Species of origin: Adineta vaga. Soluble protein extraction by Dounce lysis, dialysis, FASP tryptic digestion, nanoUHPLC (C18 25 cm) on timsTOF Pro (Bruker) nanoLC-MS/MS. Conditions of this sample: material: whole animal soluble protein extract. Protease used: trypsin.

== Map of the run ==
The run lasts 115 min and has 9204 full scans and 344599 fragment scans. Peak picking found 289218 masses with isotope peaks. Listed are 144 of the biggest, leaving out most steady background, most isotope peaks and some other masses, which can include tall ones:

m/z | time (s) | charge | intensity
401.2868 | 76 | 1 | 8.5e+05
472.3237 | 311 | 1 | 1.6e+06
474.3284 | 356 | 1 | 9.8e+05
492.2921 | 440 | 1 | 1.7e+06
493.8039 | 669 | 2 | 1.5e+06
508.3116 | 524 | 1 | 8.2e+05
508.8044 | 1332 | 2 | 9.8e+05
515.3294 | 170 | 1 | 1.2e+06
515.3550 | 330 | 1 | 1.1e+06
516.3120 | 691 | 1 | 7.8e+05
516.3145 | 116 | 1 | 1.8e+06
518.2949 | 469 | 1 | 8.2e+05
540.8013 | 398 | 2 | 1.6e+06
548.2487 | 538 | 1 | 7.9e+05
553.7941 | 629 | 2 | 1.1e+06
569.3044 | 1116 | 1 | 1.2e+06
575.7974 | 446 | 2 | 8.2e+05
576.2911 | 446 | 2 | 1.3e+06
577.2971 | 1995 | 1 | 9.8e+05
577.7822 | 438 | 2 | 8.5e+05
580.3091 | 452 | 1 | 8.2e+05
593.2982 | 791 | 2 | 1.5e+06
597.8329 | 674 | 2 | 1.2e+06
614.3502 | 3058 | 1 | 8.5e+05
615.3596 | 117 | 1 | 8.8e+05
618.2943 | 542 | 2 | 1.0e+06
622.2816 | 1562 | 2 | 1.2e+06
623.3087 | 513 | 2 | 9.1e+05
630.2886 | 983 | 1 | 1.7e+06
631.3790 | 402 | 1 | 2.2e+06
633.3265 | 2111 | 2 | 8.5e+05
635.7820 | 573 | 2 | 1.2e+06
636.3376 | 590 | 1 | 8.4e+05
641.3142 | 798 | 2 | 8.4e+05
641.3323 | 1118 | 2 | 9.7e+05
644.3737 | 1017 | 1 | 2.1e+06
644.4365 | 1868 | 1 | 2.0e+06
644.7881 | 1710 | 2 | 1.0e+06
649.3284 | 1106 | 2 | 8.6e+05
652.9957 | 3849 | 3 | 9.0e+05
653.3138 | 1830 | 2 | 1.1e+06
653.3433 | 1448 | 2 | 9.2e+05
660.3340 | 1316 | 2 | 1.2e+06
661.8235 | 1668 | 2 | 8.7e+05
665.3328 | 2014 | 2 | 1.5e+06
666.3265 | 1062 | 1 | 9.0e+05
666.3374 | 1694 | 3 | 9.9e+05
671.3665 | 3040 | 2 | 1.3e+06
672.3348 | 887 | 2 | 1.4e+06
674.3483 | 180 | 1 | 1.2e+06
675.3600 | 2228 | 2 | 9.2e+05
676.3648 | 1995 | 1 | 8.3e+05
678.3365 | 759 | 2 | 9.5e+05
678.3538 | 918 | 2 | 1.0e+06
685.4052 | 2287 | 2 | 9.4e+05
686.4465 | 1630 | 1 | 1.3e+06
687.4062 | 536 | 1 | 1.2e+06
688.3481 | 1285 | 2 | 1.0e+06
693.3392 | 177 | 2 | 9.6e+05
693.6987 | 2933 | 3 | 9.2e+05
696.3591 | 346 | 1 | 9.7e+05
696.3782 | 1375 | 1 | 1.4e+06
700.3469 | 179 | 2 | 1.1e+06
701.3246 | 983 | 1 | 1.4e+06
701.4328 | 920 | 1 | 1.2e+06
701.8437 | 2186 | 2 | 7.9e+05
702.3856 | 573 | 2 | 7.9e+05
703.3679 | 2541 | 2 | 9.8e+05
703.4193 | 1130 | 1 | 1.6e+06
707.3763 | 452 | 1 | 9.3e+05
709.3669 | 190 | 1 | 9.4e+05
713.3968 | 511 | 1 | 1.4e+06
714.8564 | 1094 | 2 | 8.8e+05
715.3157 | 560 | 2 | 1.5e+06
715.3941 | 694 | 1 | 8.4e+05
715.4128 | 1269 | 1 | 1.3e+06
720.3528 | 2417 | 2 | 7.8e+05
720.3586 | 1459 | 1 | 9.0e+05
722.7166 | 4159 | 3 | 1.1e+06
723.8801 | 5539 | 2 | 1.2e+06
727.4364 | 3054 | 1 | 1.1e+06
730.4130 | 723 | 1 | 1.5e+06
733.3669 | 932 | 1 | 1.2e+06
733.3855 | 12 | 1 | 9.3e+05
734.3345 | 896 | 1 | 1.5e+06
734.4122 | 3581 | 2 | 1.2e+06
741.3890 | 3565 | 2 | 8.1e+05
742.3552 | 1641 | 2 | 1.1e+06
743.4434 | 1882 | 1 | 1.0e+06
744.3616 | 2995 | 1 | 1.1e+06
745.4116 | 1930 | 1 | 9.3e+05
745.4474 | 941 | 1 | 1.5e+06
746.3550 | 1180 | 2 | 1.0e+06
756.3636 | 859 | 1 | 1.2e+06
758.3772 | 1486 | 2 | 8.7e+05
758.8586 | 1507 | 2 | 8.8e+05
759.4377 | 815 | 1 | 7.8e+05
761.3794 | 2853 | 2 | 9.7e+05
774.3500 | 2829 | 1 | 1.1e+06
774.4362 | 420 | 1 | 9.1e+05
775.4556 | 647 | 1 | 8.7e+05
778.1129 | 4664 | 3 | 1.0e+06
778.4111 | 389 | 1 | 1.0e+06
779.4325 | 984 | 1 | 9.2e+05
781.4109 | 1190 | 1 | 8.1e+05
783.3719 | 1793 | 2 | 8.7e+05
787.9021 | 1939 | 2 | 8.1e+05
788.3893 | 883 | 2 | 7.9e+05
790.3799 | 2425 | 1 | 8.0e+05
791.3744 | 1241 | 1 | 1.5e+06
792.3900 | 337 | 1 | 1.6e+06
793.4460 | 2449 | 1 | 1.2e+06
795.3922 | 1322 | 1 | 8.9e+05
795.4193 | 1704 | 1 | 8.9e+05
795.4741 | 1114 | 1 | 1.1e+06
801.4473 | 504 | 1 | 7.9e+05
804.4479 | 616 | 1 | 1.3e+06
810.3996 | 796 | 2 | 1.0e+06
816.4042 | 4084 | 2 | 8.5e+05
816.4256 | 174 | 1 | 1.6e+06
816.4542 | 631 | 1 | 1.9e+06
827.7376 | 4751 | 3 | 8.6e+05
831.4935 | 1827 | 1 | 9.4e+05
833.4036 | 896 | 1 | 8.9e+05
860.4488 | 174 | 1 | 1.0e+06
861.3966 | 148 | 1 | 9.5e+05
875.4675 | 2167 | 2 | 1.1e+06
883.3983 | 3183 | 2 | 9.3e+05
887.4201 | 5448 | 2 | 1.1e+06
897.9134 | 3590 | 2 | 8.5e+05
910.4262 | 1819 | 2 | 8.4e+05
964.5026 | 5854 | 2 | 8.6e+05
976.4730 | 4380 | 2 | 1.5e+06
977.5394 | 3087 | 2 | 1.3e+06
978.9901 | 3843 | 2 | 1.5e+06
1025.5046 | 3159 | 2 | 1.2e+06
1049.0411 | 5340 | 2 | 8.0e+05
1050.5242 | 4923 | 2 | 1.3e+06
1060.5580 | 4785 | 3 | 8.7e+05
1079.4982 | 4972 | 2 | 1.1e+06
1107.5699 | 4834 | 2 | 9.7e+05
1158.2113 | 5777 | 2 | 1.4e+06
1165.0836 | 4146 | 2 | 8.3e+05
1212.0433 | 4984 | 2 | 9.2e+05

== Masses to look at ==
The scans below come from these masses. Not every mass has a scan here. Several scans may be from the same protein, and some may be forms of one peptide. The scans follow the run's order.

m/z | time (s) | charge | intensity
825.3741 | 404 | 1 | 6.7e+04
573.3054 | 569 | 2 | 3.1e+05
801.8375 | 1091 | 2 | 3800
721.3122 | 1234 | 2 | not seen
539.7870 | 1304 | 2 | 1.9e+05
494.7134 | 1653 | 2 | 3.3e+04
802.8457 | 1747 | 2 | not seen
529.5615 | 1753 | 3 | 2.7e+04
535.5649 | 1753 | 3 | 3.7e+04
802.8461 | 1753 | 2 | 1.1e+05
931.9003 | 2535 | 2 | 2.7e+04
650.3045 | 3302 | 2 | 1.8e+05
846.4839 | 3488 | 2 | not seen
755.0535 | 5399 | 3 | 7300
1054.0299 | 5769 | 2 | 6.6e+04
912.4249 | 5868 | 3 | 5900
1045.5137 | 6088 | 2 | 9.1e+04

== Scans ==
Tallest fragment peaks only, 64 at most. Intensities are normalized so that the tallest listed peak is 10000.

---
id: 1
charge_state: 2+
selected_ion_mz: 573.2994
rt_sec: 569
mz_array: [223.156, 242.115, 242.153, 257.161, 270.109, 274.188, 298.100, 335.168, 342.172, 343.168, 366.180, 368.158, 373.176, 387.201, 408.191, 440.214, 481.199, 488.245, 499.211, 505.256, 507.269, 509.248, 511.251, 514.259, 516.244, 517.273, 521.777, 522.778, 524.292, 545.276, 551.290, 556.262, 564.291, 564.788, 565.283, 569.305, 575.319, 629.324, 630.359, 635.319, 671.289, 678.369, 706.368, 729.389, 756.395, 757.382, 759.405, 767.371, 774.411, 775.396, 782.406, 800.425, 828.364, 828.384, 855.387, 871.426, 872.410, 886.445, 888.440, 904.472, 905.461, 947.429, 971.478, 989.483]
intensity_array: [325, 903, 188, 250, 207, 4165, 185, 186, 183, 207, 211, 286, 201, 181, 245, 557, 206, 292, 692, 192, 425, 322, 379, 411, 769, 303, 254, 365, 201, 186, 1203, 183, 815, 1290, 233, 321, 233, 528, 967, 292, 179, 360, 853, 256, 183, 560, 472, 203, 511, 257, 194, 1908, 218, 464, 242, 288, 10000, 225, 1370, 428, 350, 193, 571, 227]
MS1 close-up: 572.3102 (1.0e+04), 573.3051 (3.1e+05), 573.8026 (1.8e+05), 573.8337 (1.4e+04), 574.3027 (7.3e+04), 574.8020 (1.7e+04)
Best hit: TREEIQDVR
Estimated confidence: very strong, 99%
Protein: Pyruvate dehydrogenase E1 component subunit alpha (IZO911_LOCUS34136, A0A819K1J5, Adineta steineri)
Fragment annotation: 257.161 -> y(2)-NH3; 274.188 -> y(2); 387.201 -> b(3); 488.245 -> a(4); 499.211 -> b(4)-NH3; 514.259 -> y(8)-NH3++; 516.244 -> b(4); 517.273 -> y(4); 522.778 -> y(8)++; 564.291 -> precursor-H2O++; 564.788 -> precursor-NH3++; 629.324 -> b(5); 630.359 -> y(5); 729.389 -> a(6); 757.382 -> b(6); 759.405 -> y(6); 855.387 -> b(7)-NH3; 871.426 -> y(7)-NH3; 872.410 -> b(7); 888.440 -> y(7); 971.478 -> b(8)

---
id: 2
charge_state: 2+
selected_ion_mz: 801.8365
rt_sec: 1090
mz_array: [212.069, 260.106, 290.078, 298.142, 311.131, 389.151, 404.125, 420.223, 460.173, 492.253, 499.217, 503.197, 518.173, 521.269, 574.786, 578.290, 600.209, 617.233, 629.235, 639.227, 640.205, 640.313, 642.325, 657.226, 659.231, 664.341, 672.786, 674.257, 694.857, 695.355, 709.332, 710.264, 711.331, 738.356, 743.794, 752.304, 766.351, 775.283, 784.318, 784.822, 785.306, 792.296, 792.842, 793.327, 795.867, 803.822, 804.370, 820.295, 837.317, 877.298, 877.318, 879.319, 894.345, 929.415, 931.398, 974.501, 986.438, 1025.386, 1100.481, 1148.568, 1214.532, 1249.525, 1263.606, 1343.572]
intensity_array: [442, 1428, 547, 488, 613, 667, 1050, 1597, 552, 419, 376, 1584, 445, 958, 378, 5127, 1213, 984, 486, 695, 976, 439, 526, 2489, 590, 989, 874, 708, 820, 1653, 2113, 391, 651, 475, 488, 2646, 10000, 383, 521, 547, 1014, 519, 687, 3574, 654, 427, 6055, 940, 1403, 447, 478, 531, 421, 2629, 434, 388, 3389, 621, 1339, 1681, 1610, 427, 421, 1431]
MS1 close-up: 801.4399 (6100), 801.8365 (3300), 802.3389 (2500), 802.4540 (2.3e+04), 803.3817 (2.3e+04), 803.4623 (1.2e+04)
Best hit: VC(+57.02)ENNGYGMGTSSAR
Estimated confidence: very strong, 99%
Protein: Pyruvate dehydrogenase E1 component subunit alpha (IZO911_LOCUS34136, A0A819K1J5, Adineta steineri)
Fragment annotation: 260.106 -> b(2); 389.151 -> b(3); 404.125 -> int(C(+57.02)EN); 420.223 -> y(4); 503.197 -> b(4); 521.269 -> y(5); 578.290 -> y(6); 600.209 -> b(5)-NH3; 617.233 -> b(5); 657.226 -> b(6)-NH3; 674.257 -> b(6); 709.332 -> y(7); 743.794 -> y(14)-NH3++; 752.304 -> y(14)++; 766.351 -> y(8); 792.842 -> precursor-H2O++; 793.327 -> precursor-NH3++; 820.295 -> b(7)-NH3; 837.317 -> b(7); 877.318 -> b(8)-NH3; 894.345 -> b(8); 929.415 -> y(9); 986.438 -> y(10); 1025.386 -> b(9); 1100.481 -> y(11); 1214.532 -> y(12); 1343.572 -> y(13)

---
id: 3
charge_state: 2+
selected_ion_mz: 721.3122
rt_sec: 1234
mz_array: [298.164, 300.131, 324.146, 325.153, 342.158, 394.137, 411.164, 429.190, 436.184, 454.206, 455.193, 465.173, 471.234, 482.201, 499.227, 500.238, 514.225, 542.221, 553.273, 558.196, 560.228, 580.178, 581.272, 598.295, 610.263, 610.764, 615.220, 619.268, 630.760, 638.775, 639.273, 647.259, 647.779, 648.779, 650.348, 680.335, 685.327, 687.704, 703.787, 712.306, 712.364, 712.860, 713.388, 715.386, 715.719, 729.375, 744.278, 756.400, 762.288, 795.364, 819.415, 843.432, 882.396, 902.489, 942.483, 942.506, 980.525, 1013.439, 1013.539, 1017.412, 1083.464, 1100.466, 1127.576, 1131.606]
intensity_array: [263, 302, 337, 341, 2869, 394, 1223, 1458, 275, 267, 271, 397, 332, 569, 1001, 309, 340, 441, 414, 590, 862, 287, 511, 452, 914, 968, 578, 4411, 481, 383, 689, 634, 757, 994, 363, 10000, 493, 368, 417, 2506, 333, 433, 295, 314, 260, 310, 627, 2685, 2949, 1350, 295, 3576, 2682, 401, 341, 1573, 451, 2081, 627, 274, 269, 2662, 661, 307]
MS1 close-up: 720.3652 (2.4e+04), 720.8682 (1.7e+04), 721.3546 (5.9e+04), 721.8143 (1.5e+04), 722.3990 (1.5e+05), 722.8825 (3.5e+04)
Best hit: FGHSMSDPGTSYR
Estimated confidence: very strong, 99%
Protein: Pyruvate dehydrogenase E1 component subunit alpha (IZO911_LOCUS34136, A0A819K1J5, Adineta steineri)
Fragment annotation: 324.146 -> b(3)-H2O; 342.158 -> b(3); 429.190 -> b(4); 542.221 -> b(5)-H2O; 560.228 -> b(5); 610.263 -> y(11)-H2O++; 610.764 -> y(11)-H2O++ isotope; 619.268 -> y(11)++; 638.775 -> y(12)-H2O++; 639.273 -> y(12)-NH3++; 647.259 -> b(6); 647.779 -> y(12)++; 680.335 -> y(6); 712.306 -> precursor-H2O++; 744.278 -> b(7)-H2O; 762.288 -> b(7); 795.364 -> y(7); 882.396 -> y(8); 1013.439 -> y(9); 1017.412 -> b(10); 1100.466 -> y(10)

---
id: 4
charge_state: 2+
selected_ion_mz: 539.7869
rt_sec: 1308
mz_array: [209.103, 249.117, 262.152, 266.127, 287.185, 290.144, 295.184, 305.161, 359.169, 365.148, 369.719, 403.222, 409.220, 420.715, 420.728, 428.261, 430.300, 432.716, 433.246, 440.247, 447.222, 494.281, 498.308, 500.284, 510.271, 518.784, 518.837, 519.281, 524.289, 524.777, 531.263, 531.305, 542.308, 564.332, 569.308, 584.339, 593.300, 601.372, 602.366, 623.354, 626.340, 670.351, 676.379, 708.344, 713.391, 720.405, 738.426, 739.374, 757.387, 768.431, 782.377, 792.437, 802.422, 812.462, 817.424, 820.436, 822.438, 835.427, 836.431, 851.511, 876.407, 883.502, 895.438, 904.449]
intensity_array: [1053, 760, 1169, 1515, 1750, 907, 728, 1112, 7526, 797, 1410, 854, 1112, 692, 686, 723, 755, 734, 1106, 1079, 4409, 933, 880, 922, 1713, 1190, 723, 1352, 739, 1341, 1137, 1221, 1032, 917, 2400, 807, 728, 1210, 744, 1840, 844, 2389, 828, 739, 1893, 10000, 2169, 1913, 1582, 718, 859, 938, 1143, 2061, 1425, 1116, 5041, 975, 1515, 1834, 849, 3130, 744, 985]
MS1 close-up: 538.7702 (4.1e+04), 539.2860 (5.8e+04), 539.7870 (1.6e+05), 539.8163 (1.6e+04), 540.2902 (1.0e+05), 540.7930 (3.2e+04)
Best hit: SRDPITSFR
Estimated confidence: very strong, 99%
Protein: Pyruvate dehydrogenase E1 component subunit alpha (IZO911_LOCUS34136, A0A819K1J5, Adineta steineri)
Fragment annotation: 305.161 -> y(2)-NH3; 359.169 -> b(3); 409.220 -> y(3); 510.271 -> y(4); 531.263 -> precursor-NH3++; 569.308 -> b(5); 623.354 -> y(5); 670.351 -> b(6); 720.405 -> y(6); 739.374 -> b(7)-H2O; 757.387 -> b(7); 817.424 -> y(7)-H2O; 835.427 -> y(7); 904.449 -> b(8)

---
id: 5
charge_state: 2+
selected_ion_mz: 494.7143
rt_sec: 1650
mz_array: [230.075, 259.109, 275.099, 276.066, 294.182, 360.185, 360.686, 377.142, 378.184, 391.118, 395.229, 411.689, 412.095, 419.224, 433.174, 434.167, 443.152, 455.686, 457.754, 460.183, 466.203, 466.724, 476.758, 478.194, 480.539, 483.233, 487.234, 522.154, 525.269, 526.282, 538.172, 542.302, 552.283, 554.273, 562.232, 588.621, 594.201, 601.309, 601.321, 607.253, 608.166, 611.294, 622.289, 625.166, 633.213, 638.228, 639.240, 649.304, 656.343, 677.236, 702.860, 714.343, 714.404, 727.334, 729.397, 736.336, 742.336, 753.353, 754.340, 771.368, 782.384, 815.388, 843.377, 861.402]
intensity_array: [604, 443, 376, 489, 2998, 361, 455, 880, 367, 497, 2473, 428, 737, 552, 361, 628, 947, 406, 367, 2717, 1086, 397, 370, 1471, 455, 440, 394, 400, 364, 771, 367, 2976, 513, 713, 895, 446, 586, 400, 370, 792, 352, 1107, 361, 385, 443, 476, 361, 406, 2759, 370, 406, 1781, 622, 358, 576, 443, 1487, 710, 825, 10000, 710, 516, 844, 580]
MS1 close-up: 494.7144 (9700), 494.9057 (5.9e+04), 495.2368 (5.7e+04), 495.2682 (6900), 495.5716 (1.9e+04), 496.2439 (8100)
Best hit: GC(+57.02)DNFTFK
Estimated confidence: very strong, 99%
Protein: Pyruvate dehydrogenase E1 component subunit alpha (IZO911_LOCUS34136, A0A819K1J5, Adineta steineri)
Fragment annotation: 276.066 -> int(C(+57.02)D); 294.182 -> y(2); 395.229 -> y(3); 466.203 -> y(7)++; 478.194 -> int(DNFT); 525.269 -> y(4)-NH3; 542.302 -> y(4); 594.201 -> b(5); 656.343 -> y(5); 677.236 -> b(6)-H2O; 753.353 -> y(6)-H2O; 754.340 -> y(6)-NH3; 771.368 -> y(6)

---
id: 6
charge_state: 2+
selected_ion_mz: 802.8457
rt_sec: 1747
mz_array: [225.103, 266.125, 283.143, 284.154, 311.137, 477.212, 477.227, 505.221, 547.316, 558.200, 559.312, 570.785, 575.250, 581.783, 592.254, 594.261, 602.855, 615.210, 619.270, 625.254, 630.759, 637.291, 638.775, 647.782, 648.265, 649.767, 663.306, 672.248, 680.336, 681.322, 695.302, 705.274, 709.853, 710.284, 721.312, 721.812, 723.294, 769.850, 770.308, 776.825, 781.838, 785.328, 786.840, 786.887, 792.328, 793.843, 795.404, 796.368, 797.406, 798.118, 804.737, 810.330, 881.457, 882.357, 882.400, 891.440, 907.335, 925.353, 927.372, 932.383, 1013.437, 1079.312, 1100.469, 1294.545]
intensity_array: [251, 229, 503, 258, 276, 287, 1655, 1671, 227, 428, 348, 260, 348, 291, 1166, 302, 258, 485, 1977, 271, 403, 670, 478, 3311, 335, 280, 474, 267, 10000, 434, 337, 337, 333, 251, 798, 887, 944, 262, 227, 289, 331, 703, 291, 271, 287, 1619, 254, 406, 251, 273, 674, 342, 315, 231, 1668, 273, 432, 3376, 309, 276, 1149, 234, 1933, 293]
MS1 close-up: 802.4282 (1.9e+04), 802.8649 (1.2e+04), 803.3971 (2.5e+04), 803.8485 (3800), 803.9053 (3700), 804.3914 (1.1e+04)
Compared with scan 3, this peptide measures about 163.07 Da heavier. Recurring here: scan 3's y(6), y(8), y(9), y(10), y(11)++ and y(12)++. Shifted by that mass: that scan's b(3) to 505.221 (b(4) here), b(4) to 592.254 (b(5) here), b(5) to 723.294 (b(6) here), b(6) to 810.330 (b(7) here), b(7) to 925.353 (b(8) here).
Best hit: YFGHSMSDPGTSYR
Estimated confidence: very strong, 99%
Protein: Pyruvate dehydrogenase E1 component subunit alpha (IZO911_LOCUS34136, A0A819K1J5, Adineta steineri)
Fragment annotation: 283.143 -> a(2); 311.137 -> b(2); 477.227 -> a(4); 505.221 -> b(4); 592.254 -> b(5); 619.270 -> y(11)++; 625.254 -> b(12)-H2O++; 638.775 -> y(12)-H2O++; 647.782 -> y(12)++; 663.306 -> y(6)-NH3; 680.336 -> y(6); 695.302 -> a(6); 705.274 -> b(6)-H2O; 721.312 -> y(13)++; 721.812 -> y(13)++ isotope; 723.294 -> b(6); 793.843 -> precursor-H2O++; 810.330 -> b(7); 882.400 -> y(8); 907.335 -> b(8)-H2O; 925.353 -> b(8); 1013.437 -> y(9); 1100.469 -> y(10); 1294.545 -> y(12)

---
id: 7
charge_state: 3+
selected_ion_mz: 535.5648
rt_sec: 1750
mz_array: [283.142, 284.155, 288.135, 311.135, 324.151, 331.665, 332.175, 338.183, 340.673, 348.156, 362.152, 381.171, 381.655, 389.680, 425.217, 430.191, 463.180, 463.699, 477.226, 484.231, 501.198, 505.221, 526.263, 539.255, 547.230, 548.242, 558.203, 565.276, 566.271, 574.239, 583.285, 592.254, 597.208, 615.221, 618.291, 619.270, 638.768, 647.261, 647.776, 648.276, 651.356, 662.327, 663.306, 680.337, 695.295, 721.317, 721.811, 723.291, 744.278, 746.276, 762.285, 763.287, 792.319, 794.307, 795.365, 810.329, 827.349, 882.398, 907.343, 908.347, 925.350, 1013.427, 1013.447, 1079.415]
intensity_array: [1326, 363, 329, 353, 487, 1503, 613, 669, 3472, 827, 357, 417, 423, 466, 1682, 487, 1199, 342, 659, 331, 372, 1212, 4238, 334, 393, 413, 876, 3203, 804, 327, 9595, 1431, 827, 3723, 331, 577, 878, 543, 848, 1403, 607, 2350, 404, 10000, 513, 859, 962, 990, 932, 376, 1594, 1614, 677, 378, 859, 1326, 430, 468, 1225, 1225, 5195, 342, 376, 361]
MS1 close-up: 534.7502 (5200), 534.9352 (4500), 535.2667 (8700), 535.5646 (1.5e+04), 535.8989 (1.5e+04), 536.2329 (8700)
The same neutral mass as scan 6, in a different charge state and at about the same time. Shared peaks include scan 6's b(7), b(8), y(6), y(8), y(9), y(11)++, y(12)++ and y(13)++.
Best hit: YFGHSMSDPGTSYR
Estimated confidence: very strong, 99%
Protein: Pyruvate dehydrogenase E1 component subunit alpha (IZO911_LOCUS34136, A0A819K1J5, Adineta steineri)
Fragment annotation: 283.142 -> a(2); 311.135 -> b(2); 331.665 -> y(6)-H2O++; 338.183 -> y(2); 340.673 -> y(6)++; 362.152 -> b(6)++; 389.680 -> y(7)-NH3++; 425.217 -> y(3); 463.180 -> b(8)++; 477.226 -> a(4); 505.221 -> b(4); 526.263 -> y(4); 565.276 -> y(5)-H2O; 574.239 -> b(5)-H2O; 583.285 -> y(5); 592.254 -> b(5); 619.270 -> y(11)++; 638.768 -> y(12)-H2O++; 647.776 -> y(12)++; 662.327 -> y(6)-H2O; 663.306 -> y(6)-NH3; 680.337 -> y(6); 695.295 -> a(6); 721.317 -> y(13)++; 723.291 -> b(6); 792.319 -> b(7)-H2O; 795.365 -> y(7); 810.329 -> b(7); 882.398 -> y(8); 907.343 -> b(8)-H2O; 908.347 -> b(8)-H2O isotope; 925.350 -> b(8); 1013.427 -> y(9); 1079.415 -> b(10)

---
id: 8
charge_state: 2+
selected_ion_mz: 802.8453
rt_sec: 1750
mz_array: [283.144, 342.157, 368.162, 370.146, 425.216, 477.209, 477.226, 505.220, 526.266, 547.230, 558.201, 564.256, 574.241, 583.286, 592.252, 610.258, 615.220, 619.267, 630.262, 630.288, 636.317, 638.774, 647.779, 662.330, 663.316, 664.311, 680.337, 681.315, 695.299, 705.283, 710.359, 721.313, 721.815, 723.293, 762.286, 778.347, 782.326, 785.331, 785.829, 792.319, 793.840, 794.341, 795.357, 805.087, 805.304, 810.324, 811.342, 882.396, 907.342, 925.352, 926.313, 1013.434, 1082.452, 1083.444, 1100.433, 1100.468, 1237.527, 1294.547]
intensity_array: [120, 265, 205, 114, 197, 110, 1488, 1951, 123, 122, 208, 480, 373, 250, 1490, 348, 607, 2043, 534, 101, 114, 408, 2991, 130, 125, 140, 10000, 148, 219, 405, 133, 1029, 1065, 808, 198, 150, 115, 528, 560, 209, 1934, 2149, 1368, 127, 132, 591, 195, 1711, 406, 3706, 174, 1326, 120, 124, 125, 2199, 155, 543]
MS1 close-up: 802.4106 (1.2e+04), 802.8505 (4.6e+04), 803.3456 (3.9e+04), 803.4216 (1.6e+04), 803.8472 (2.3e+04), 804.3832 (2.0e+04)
Same precursor as scan 6 and at about the same time. Shared peaks include that scan's y(6), y(8), y(9), y(10), y(11)++, y(12), y(12)++ and y(13)++.
Best hit: YFGHSMSDPGTSYR
Estimated confidence: very strong, 99%
Protein: Pyruvate dehydrogenase E1 component subunit alpha (IZO911_LOCUS34136, A0A819K1J5, Adineta steineri)
Fragment annotation: 283.144 -> a(2); 342.157 -> int(FGH); 368.162 -> b(3); 425.216 -> y(3); 477.226 -> a(4); 505.220 -> b(4); 526.266 -> y(4); 564.256 -> a(5); 574.241 -> b(5)-H2O; 583.286 -> y(5); 592.252 -> b(5); 610.258 -> y(11)-H2O++; 619.267 -> y(11)++; 638.774 -> y(12)-H2O++; 647.779 -> y(12)++; 662.330 -> y(6)-H2O; 663.316 -> y(6)-NH3; 680.337 -> y(6); 695.299 -> a(6); 705.283 -> b(6)-H2O; 721.313 -> y(13)++; 721.815 -> y(13)++ isotope; 723.293 -> b(6); 782.326 -> a(7); 792.319 -> b(7)-H2O; 793.840 -> precursor-H2O++; 794.341 -> precursor-H2O++ isotope; 795.357 -> y(7); 810.324 -> b(7); 882.396 -> y(8); 907.342 -> b(8)-H2O; 925.352 -> b(8); 1013.434 -> y(9); 1082.452 -> y(10)-H2O; 1083.444 -> y(10)-NH3; 1100.468 -> y(10); 1237.527 -> y(11); 1294.547 -> y(12)

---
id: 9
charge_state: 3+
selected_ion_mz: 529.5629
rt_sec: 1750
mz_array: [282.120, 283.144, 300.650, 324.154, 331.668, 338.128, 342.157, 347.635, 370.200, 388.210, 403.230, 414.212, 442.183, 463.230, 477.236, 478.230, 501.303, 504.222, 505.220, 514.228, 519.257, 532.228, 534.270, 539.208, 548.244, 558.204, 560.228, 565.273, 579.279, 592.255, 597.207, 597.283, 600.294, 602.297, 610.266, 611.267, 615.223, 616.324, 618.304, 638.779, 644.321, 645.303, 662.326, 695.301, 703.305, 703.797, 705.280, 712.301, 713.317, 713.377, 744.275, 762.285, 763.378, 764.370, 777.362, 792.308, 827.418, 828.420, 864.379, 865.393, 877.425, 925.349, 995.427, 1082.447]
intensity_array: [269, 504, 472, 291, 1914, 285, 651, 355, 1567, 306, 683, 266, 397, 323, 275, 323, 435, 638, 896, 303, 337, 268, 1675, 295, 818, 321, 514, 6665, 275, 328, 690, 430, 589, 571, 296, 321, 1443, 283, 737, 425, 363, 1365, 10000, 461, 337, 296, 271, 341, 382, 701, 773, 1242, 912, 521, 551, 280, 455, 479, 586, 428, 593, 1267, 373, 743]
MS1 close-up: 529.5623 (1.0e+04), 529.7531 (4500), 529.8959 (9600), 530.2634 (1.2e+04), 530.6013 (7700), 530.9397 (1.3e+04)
Best hit: YFGHSMSDPGT(-18.01)SYR
Estimated confidence: weak, 50%
Close rivals: YFGHSMSDPGTS(-18.01)YR (very weak, 35%)
Protein: Pyruvate dehydrogenase E1 component subunit alpha (IZO911_LOCUS34136, A0A819K1J5, Adineta steineri)
Fragment annotation, taking the likeliest candidate: 282.120 -> int(GHS); 283.144 -> y(5)++; 331.668 -> y(6)++; 342.157 -> int(FGH); 505.220 -> b(4); 548.244 -> y(5)-NH3; 565.273 -> y(5); 592.255 -> b(5); 610.266 -> y(11)++; 638.779 -> y(12)++; 644.321 -> y(6)-H2O; 645.303 -> y(6)-NH3; 662.326 -> y(6); 703.305 -> y(13)-H2O++; 703.797 -> y(13)-NH3++; 705.280 -> b(6)-H2O; 712.301 -> y(13)++; 777.362 -> y(7); 792.308 -> b(7)-H2O; 864.379 -> y(8); 925.349 -> b(8); 995.427 -> y(9); 1082.447 -> y(10)

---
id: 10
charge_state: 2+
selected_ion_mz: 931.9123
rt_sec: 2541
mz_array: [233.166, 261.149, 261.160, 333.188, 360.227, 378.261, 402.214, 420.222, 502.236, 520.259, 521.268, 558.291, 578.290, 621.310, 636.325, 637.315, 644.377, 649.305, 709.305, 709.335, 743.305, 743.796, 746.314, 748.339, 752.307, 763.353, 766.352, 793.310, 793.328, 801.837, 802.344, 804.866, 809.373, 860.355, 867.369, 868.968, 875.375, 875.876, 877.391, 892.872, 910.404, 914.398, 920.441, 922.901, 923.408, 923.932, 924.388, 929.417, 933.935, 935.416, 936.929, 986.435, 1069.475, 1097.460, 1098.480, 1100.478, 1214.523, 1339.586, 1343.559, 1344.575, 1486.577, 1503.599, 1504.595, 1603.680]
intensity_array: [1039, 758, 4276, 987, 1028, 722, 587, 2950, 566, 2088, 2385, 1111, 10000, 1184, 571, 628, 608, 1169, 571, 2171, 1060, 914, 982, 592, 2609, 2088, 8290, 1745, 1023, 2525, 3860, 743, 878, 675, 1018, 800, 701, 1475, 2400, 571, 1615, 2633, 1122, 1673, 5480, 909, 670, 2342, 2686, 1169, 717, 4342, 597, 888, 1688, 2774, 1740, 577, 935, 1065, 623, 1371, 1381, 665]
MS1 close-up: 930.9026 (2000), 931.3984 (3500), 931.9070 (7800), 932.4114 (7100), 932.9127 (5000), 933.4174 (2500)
Relative to scan 2, this peptide measures about 260.15 Da heavier. Shared peaks include that scan's y(7), y(8), y(9), y(10), y(11), y(12), y(13) and y(14)++. Shifted by that mass: that scan's b(2) to 520.259 (b(4) here), b(3) to 649.305 (b(5) here), b(4) to 763.353 (b(6) here), b(5) to 877.391 (b(7) here), b(7) to 1097.460 (b(9) here).
Best hit: IFVC(+57.02)ENNGYGMGTSSAR
Estimated confidence: very strong, 99%
Protein: Pyruvate dehydrogenase E1 component subunit alpha (IZO911_LOCUS34136, A0A819K1J5, Adineta steineri)
Fragment annotation: 233.166 -> a(2); 261.160 -> b(2); 333.188 -> y(3); 360.227 -> b(3); 402.214 -> y(4)-H2O; 420.222 -> y(4); 520.259 -> b(4); 521.268 -> y(5); 578.290 -> y(6); 621.310 -> a(5); 649.305 -> b(5); 709.335 -> y(7); 743.305 -> y(14)-H2O++; 743.796 -> y(14)-NH3++; 746.314 -> b(6)-NH3; 748.339 -> y(8)-H2O; 752.307 -> y(14)++; 763.353 -> b(6); 766.352 -> y(8); 793.328 -> y(15)-NH3++; 801.837 -> y(15)++; 802.344 -> y(15)++ isotope; 860.355 -> b(7)-NH3; 875.375 -> y(16)++; 877.391 -> b(7); 922.901 -> precursor-H2O++; 923.408 -> precursor-NH3++; 929.417 -> y(9); 986.435 -> y(10); 1069.475 -> a(9); 1097.460 -> b(9); 1100.478 -> y(11); 1214.523 -> y(12); 1343.559 -> y(13); 1486.577 -> y(14)-NH3; 1503.599 -> y(14); 1504.595 -> y(14) isotope

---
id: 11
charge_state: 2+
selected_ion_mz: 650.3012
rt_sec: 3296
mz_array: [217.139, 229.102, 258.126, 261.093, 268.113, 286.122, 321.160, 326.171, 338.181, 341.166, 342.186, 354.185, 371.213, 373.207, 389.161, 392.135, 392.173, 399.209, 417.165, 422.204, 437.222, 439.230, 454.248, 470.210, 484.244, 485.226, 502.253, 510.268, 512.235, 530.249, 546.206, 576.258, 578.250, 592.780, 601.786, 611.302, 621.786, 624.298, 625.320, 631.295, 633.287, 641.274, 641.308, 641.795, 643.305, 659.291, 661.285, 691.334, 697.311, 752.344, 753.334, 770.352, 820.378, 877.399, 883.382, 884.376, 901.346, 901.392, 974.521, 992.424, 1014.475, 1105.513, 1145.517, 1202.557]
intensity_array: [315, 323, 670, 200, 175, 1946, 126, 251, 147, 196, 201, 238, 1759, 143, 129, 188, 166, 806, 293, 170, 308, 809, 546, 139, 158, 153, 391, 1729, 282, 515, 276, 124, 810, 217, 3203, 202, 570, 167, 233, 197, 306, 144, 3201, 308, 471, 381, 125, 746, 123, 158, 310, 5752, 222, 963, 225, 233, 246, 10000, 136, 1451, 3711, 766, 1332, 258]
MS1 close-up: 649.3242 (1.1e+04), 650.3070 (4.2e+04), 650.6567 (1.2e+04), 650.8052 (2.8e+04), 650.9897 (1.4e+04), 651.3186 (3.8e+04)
Best hit: GPMIMEMATYR
Estimated confidence: very strong, 99%
Protein: Pyruvate dehydrogenase E1 component subunit alpha (IZO911_LOCUS34136, A0A819K1J5, Adineta steineri)
Fragment annotation: 229.102 -> int(PM); 258.126 -> a(3); 268.113 -> b(3)-H2O; 286.122 -> b(3); 321.160 -> y(5)++; 338.181 -> y(2); 342.186 -> int(PMI); 371.213 -> a(4); 399.209 -> b(4); 422.204 -> y(3)-NH3; 439.230 -> y(3); 502.253 -> a(5); 510.268 -> y(4); 512.235 -> b(5)-H2O; 530.249 -> b(5); 621.786 -> y(10)++; 631.295 -> a(6); 641.274 -> b(6)-H2O; 641.308 -> y(5); 659.291 -> b(6); 752.344 -> y(6)-H2O; 770.352 -> y(6); 883.382 -> y(7)-H2O; 901.392 -> y(7); 1014.475 -> y(8); 1145.517 -> y(9)

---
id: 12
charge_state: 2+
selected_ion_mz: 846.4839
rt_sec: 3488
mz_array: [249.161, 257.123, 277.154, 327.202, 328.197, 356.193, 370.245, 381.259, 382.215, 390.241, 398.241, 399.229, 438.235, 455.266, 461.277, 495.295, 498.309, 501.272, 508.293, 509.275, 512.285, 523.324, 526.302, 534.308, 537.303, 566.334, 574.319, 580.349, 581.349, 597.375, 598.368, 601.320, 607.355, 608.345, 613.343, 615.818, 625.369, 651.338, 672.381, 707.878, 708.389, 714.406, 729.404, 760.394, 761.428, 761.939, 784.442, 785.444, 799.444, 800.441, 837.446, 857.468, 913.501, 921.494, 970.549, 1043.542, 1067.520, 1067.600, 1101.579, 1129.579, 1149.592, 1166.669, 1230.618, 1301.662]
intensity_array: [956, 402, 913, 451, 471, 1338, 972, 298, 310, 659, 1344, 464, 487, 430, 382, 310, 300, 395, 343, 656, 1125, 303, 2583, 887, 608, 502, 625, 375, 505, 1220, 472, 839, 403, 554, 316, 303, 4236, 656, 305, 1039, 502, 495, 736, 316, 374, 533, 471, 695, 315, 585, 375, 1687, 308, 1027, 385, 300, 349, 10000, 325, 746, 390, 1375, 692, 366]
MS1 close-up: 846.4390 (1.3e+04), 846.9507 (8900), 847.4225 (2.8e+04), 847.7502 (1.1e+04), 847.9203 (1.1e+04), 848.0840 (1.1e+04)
Best hit: GIVGAQVPLGAGVAFAHK
Estimated confidence: very strong, 99%
Protein: Pyruvate dehydrogenase E1 component subunit alpha (IZO911_LOCUS34136, A0A819K1J5, Adineta steineri)
Fragment annotation: 257.123 -> int(GAQ); 327.202 -> b(4); 356.193 -> int(VGAQ); 370.245 -> a(5); 398.241 -> b(5); 495.295 -> int(PLGAGV); 508.293 -> b(6)-H2O; 509.275 -> b(6)-NH3; 526.302 -> b(6); 534.308 -> y(11)++; 597.375 -> a(7); 607.355 -> b(7)-H2O; 608.345 -> b(7)-NH3; 625.369 -> b(7); 672.381 -> y(6); 729.404 -> y(7); 761.428 -> y(16)++; 800.441 -> y(8); 857.468 -> y(9); 970.549 -> y(10); 1067.600 -> y(11); 1166.669 -> y(12)

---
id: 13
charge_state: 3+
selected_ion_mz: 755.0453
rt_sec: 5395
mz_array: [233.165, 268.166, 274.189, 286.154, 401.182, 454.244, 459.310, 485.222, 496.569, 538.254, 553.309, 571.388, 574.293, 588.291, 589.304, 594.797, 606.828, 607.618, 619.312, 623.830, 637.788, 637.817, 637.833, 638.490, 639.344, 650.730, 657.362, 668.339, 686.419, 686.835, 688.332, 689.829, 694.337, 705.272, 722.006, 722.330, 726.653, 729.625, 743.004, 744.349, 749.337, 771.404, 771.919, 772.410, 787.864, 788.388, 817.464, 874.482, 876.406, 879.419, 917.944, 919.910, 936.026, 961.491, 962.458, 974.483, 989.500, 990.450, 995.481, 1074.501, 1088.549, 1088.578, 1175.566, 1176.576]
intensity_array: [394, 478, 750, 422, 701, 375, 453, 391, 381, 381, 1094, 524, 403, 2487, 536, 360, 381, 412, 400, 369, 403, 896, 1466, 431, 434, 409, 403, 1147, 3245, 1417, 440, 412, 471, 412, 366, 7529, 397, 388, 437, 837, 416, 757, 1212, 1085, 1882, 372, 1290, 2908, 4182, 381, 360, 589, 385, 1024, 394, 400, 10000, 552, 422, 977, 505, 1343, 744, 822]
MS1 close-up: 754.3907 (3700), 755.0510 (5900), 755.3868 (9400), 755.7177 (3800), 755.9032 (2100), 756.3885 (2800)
Best hit: RC(+57.02)EYIPGIWVDGMDILAVR
Estimated confidence: strong, 90%
Protein: Pyruvate dehydrogenase E1 component subunit alpha (IZO911_LOCUS34136, A0A819K1J5, Adineta steineri)
Fragment annotation: 268.166 -> int(IPG); 274.189 -> y(2); 286.154 -> int(WV); 401.182 -> int(WVD); 454.244 -> int(PGIW); 571.388 -> y(5); 588.291 -> b(9)++; 637.817 -> b(10)++; 637.833 -> y(11)++; 668.339 -> int(PGIWVD); 686.419 -> y(6); 694.337 -> a(5); 722.330 -> b(5); 771.404 -> y(14)++; 817.464 -> y(7); 874.482 -> y(8); 876.406 -> b(7); 961.491 -> a(8); 989.500 -> b(8); 995.481 -> b(17)++; 1088.578 -> y(10); 1175.566 -> b(9); 1176.576 -> b(9) isotope

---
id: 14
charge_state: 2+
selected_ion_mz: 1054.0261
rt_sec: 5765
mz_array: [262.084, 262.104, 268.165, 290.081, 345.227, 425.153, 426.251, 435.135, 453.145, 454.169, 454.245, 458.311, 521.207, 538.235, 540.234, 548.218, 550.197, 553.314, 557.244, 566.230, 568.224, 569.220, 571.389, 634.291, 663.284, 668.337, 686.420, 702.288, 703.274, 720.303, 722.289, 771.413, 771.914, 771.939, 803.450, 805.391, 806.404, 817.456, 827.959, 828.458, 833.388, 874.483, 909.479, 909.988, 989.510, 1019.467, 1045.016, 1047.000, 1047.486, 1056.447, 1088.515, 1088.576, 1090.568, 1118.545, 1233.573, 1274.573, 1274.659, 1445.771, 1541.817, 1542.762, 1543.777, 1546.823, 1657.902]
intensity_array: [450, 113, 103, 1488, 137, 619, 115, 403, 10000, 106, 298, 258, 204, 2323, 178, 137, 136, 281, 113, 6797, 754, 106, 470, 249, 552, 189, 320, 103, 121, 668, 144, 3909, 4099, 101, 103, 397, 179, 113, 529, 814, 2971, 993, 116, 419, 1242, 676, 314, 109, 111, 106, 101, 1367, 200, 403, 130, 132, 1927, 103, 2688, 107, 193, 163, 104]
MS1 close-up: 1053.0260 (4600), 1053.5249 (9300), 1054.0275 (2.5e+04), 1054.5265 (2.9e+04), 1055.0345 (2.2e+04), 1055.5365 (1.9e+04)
Relative to scan 13, this peptide measures about 156.08 Da lighter. The peaks in common include scan 13's y(5), y(6), y(7), y(8), y(10) and y(14)++. Shifted by that mass: that scan's b(9) to 1019.467 (b(8) here).
Best hit: C(+57.02)EYIPGIWVDGMDILAVR
Estimated confidence: very strong, 99%
Protein: Pyruvate dehydrogenase E1 component subunit alpha (IZO911_LOCUS34136, A0A819K1J5, Adineta steineri)
Fragment annotation: 262.084 -> a(2); 268.165 -> int(IPG); 290.081 -> b(2); 345.227 -> y(3); 425.153 -> a(3); 435.135 -> b(3)-H2O; 453.145 -> b(3); 454.245 -> int(PGIW); 458.311 -> y(4); 538.235 -> a(4); 548.218 -> b(4)-H2O; 553.314 -> int(PGIWV); 566.230 -> b(4); 571.389 -> y(5); 663.284 -> b(5); 668.337 -> int(PGIWVD); 686.420 -> y(6); 702.288 -> b(6)-H2O; 720.303 -> b(6); 771.413 -> y(14)++; 771.914 -> y(14)++ isotope; 805.391 -> a(7); 817.456 -> y(7); 827.959 -> y(15)++; 828.458 -> y(15)++ isotope; 833.388 -> b(7); 874.483 -> y(8); 909.479 -> y(16)++; 989.510 -> y(9); 1019.467 -> b(8); 1045.016 -> precursor-H2O++; 1088.576 -> y(10); 1118.545 -> b(9); 1233.573 -> b(10); 1274.659 -> y(11); 1541.817 -> y(14)

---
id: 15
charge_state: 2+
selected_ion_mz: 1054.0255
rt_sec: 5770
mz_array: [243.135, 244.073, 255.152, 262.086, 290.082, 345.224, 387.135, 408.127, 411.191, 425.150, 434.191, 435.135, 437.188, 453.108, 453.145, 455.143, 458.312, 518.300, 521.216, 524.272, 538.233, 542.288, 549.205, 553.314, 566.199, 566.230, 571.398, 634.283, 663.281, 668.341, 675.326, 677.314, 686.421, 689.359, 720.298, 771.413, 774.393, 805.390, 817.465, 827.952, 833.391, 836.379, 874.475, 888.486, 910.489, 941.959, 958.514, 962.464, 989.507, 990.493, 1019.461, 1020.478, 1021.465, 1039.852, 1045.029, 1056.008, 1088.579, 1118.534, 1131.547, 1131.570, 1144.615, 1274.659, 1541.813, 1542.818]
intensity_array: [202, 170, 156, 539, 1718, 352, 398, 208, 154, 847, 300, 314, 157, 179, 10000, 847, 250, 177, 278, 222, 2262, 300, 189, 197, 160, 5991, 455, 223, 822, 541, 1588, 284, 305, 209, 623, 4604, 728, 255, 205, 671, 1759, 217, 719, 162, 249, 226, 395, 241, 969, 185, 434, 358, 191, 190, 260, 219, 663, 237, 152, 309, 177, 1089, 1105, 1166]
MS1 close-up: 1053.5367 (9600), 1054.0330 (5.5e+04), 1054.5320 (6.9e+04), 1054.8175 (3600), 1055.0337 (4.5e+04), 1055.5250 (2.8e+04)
The same precursor as scan 14 and at about the same time. Shared peaks include scan 14's y(7), y(8), y(9), y(10), y(11), y(14), y(14)++ and y(15)++.
Best hit: C(+57.02)EYIPGIWVDGMDILAVR
Estimated confidence: very strong, 99%
Protein: Pyruvate dehydrogenase E1 component subunit alpha (IZO911_LOCUS34136, A0A819K1J5, Adineta steineri)
Fragment annotation: 262.086 -> a(2); 290.082 -> b(2); 345.224 -> y(3); 425.150 -> a(3); 435.135 -> b(3)-H2O; 453.145 -> b(3); 458.312 -> y(4); 538.233 -> a(4); 553.314 -> int(PGIWV); 566.230 -> b(4); 571.398 -> y(5); 663.281 -> b(5); 668.341 -> int(PGIWVD); 686.421 -> y(6); 720.298 -> b(6); 771.413 -> y(14)++; 805.390 -> a(7); 817.465 -> y(7); 827.952 -> y(15)++; 833.391 -> b(7); 874.475 -> y(8); 989.507 -> y(9); 1019.461 -> b(8); 1045.029 -> precursor-H2O++; 1088.579 -> y(10); 1118.534 -> b(9); 1274.659 -> y(11); 1541.813 -> y(14); 1542.818 -> y(14) isotope

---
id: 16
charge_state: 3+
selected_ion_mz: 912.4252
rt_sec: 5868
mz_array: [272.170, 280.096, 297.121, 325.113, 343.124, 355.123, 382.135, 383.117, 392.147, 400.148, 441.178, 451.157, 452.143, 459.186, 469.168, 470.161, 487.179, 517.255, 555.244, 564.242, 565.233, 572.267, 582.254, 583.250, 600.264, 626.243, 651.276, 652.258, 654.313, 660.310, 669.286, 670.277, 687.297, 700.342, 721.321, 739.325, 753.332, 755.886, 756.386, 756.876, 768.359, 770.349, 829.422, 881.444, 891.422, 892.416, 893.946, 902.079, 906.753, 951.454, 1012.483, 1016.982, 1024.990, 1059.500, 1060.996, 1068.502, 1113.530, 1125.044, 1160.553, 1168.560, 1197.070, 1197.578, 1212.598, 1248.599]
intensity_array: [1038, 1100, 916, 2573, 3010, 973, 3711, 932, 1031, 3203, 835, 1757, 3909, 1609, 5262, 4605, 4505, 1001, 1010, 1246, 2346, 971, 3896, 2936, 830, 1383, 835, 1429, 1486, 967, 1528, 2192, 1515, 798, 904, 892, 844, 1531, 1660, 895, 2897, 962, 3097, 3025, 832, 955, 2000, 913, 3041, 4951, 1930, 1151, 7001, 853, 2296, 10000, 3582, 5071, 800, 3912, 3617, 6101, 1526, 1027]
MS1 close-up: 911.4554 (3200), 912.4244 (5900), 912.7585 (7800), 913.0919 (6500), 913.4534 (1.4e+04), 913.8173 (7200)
Best hit: unknown

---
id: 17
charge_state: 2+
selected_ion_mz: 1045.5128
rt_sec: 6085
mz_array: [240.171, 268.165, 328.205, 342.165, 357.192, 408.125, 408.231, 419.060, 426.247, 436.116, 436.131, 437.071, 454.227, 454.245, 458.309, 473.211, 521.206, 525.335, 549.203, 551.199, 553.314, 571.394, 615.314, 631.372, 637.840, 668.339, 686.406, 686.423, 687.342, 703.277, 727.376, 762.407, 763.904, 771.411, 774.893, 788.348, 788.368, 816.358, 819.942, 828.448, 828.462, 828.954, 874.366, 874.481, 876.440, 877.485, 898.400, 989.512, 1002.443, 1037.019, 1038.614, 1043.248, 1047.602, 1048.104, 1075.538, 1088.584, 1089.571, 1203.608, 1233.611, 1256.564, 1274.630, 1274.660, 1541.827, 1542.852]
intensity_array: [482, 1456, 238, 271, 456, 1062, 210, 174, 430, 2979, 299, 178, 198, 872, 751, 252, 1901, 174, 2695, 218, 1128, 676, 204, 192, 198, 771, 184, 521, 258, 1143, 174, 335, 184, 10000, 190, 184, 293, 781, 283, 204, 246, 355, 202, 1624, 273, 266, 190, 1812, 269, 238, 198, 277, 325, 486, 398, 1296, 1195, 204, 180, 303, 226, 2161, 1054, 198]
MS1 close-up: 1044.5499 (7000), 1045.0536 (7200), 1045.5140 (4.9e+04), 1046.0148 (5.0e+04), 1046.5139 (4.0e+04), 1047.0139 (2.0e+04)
Relative to scan 15, this peptide measures about 17.03 Da lighter. Shared peaks include scan 15's y(5), y(6), y(8), y(9), y(10), y(11), y(14) and y(14)++. Shifted by that mass: that scan's b(3) to 436.116, b(4) to 549.203, b(6) to 703.277, b(7) to 816.358, b(8) to 1002.443.
Best hit: C(+39.99)EYIPGIWVDGMDILAVR
Estimated confidence: moderate, 70%
Protein: Pyruvate dehydrogenase E1 component subunit alpha (IZO911_LOCUS34136, A0A819K1J5, Adineta steineri), if the peptide is right
Fragment annotation: 268.165 -> int(IPG); 357.192 -> int(GIW); 408.125 -> a(3); 436.116 -> b(3); 454.245 -> int(PGIW); 458.309 -> y(4); 521.206 -> a(4); 549.203 -> b(4); 553.314 -> int(PGIWV); 571.394 -> y(5); 637.840 -> y(11)++; 668.339 -> int(PGIWVD); 686.423 -> y(6); 703.277 -> b(6); 762.407 -> y(14)-H2O++; 771.411 -> y(14)++; 788.368 -> a(7); 816.358 -> b(7); 874.481 -> y(8); 989.512 -> y(9); 1002.443 -> b(8); 1088.584 -> y(10); 1274.660 -> y(11); 1541.827 -> y(14)

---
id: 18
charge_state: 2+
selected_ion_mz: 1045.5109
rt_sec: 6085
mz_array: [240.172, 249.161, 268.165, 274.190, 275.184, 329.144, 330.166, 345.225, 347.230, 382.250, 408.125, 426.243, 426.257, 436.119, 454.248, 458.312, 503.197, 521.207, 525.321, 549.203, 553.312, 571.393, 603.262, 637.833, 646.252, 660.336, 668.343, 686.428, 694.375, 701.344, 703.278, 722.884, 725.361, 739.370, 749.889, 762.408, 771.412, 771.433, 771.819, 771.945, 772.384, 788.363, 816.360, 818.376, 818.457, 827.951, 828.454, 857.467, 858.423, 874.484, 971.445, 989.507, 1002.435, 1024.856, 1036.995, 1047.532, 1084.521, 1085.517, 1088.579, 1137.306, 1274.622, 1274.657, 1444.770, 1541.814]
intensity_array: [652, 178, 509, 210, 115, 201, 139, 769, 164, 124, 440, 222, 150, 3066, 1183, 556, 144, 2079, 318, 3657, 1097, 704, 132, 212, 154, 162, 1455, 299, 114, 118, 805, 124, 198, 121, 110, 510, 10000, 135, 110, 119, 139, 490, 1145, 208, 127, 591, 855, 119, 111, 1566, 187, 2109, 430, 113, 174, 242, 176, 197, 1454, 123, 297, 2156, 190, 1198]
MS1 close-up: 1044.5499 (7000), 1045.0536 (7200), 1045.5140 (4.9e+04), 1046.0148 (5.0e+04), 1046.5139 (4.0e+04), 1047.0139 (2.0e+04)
Against scan 15, this peptide measures about 17.03 Da lighter. Recurring here: that scan's y(6), y(8), y(9), y(10), y(11), y(14), y(14)++ and y(15)++. Moved by the same mass: that scan's b(3) to 436.119, b(4) to 549.203, b(5) to 646.252, b(6) to 703.278, b(7) to 816.360.
Best hit: C(+39.99)EYIPGIWVDGMDILAVR
Estimated confidence: moderate, 70%
Protein: Pyruvate dehydrogenase E1 component subunit alpha (IZO911_LOCUS34136, A0A819K1J5, Adineta steineri), if the peptide is right
Fragment annotation: 268.165 -> int(IPG); 274.190 -> y(2); 345.225 -> y(3); 408.125 -> a(3); 436.119 -> b(3); 454.248 -> int(PGIW); 458.312 -> y(4); 521.207 -> a(4); 549.203 -> b(4); 553.312 -> int(PGIWV); 571.393 -> y(5); 637.833 -> y(11)++; 646.252 -> b(5); 668.343 -> int(PGIWVD); 686.428 -> y(6); 694.375 -> y(12)++; 703.278 -> b(6); 722.884 -> y(13)++; 762.408 -> y(14)-H2O++; 771.412 -> y(14)++; 788.363 -> a(7); 816.360 -> b(7); 827.951 -> y(15)++; 828.454 -> y(15)++ isotope; 874.484 -> y(8); 989.507 -> y(9); 1002.435 -> b(8); 1036.995 -> precursor-NH3++; 1088.579 -> y(10); 1274.657 -> y(11); 1444.770 -> y(13); 1541.814 -> y(14)

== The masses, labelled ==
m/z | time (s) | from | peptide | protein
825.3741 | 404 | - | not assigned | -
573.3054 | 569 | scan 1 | TREEIQDVR | Pyruvate dehydrogenase E1 component subunit alpha (A0A819K1J5)
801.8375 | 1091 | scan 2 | VC(+57.02)ENNGYGMGTSSAR | Pyruvate dehydrogenase E1 component subunit alpha (A0A819K1J5)
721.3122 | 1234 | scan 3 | FGHSMSDPGTSYR | Pyruvate dehydrogenase E1 component subunit alpha (A0A819K1J5)
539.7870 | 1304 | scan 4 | SRDPITSFR | Pyruvate dehydrogenase E1 component subunit alpha (A0A819K1J5)
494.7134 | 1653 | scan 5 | GC(+57.02)DNFTFK | Pyruvate dehydrogenase E1 component subunit alpha (A0A819K1J5)
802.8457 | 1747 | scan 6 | YFGHSMSDPGTSYR | Pyruvate dehydrogenase E1 component subunit alpha (A0A819K1J5)
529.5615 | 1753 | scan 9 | YFGHSMSDPGT(-18.01)SYR (site uncertain) | Pyruvate dehydrogenase E1 component subunit alpha (A0A819K1J5)
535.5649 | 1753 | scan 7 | YFGHSMSDPGTSYR | Pyruvate dehydrogenase E1 component subunit alpha (A0A819K1J5)
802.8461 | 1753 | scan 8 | YFGHSMSDPGTSYR | Pyruvate dehydrogenase E1 component subunit alpha (A0A819K1J5)
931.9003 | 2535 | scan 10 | IFVC(+57.02)ENNGYGMGTSSAR | Pyruvate dehydrogenase E1 component subunit alpha (A0A819K1J5)
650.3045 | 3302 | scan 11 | GPMIMEMATYR | Pyruvate dehydrogenase E1 component subunit alpha (A0A819K1J5)
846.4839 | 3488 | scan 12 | GIVGAQVPLGAGVAFAHK | Pyruvate dehydrogenase E1 component subunit alpha (A0A819K1J5)
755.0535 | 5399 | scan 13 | RC(+57.02)EYIPGIWVDGMDILAVR | Pyruvate dehydrogenase E1 component subunit alpha (A0A819K1J5)
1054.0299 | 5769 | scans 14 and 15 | C(+57.02)EYIPGIWVDGMDILAVR | Pyruvate dehydrogenase E1 component subunit alpha (A0A819K1J5)
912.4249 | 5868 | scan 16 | not assigned | -
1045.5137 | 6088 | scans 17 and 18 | C(+39.99)EYIPGIWVDGMDILAVR (uncertain) | Pyruvate dehydrogenase E1 component subunit alpha (A0A819K1J5), if the peptide is right

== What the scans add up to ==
- Scans 1, 2, 3, 4, 5, 6, 7, 8, 9, 10, 11, 12, 13, 14 and 15: 11 peptides of Pyruvate dehydrogenase E1 component subunit alpha (IZO911_LOCUS34136, A0A819K1J5, Adineta steineri). These scans cover residues 178-195, 232-248, 258-276, 291-324, 326-334 and 393-400 of its 404 residues. Scans 17 and 18 may belong here too.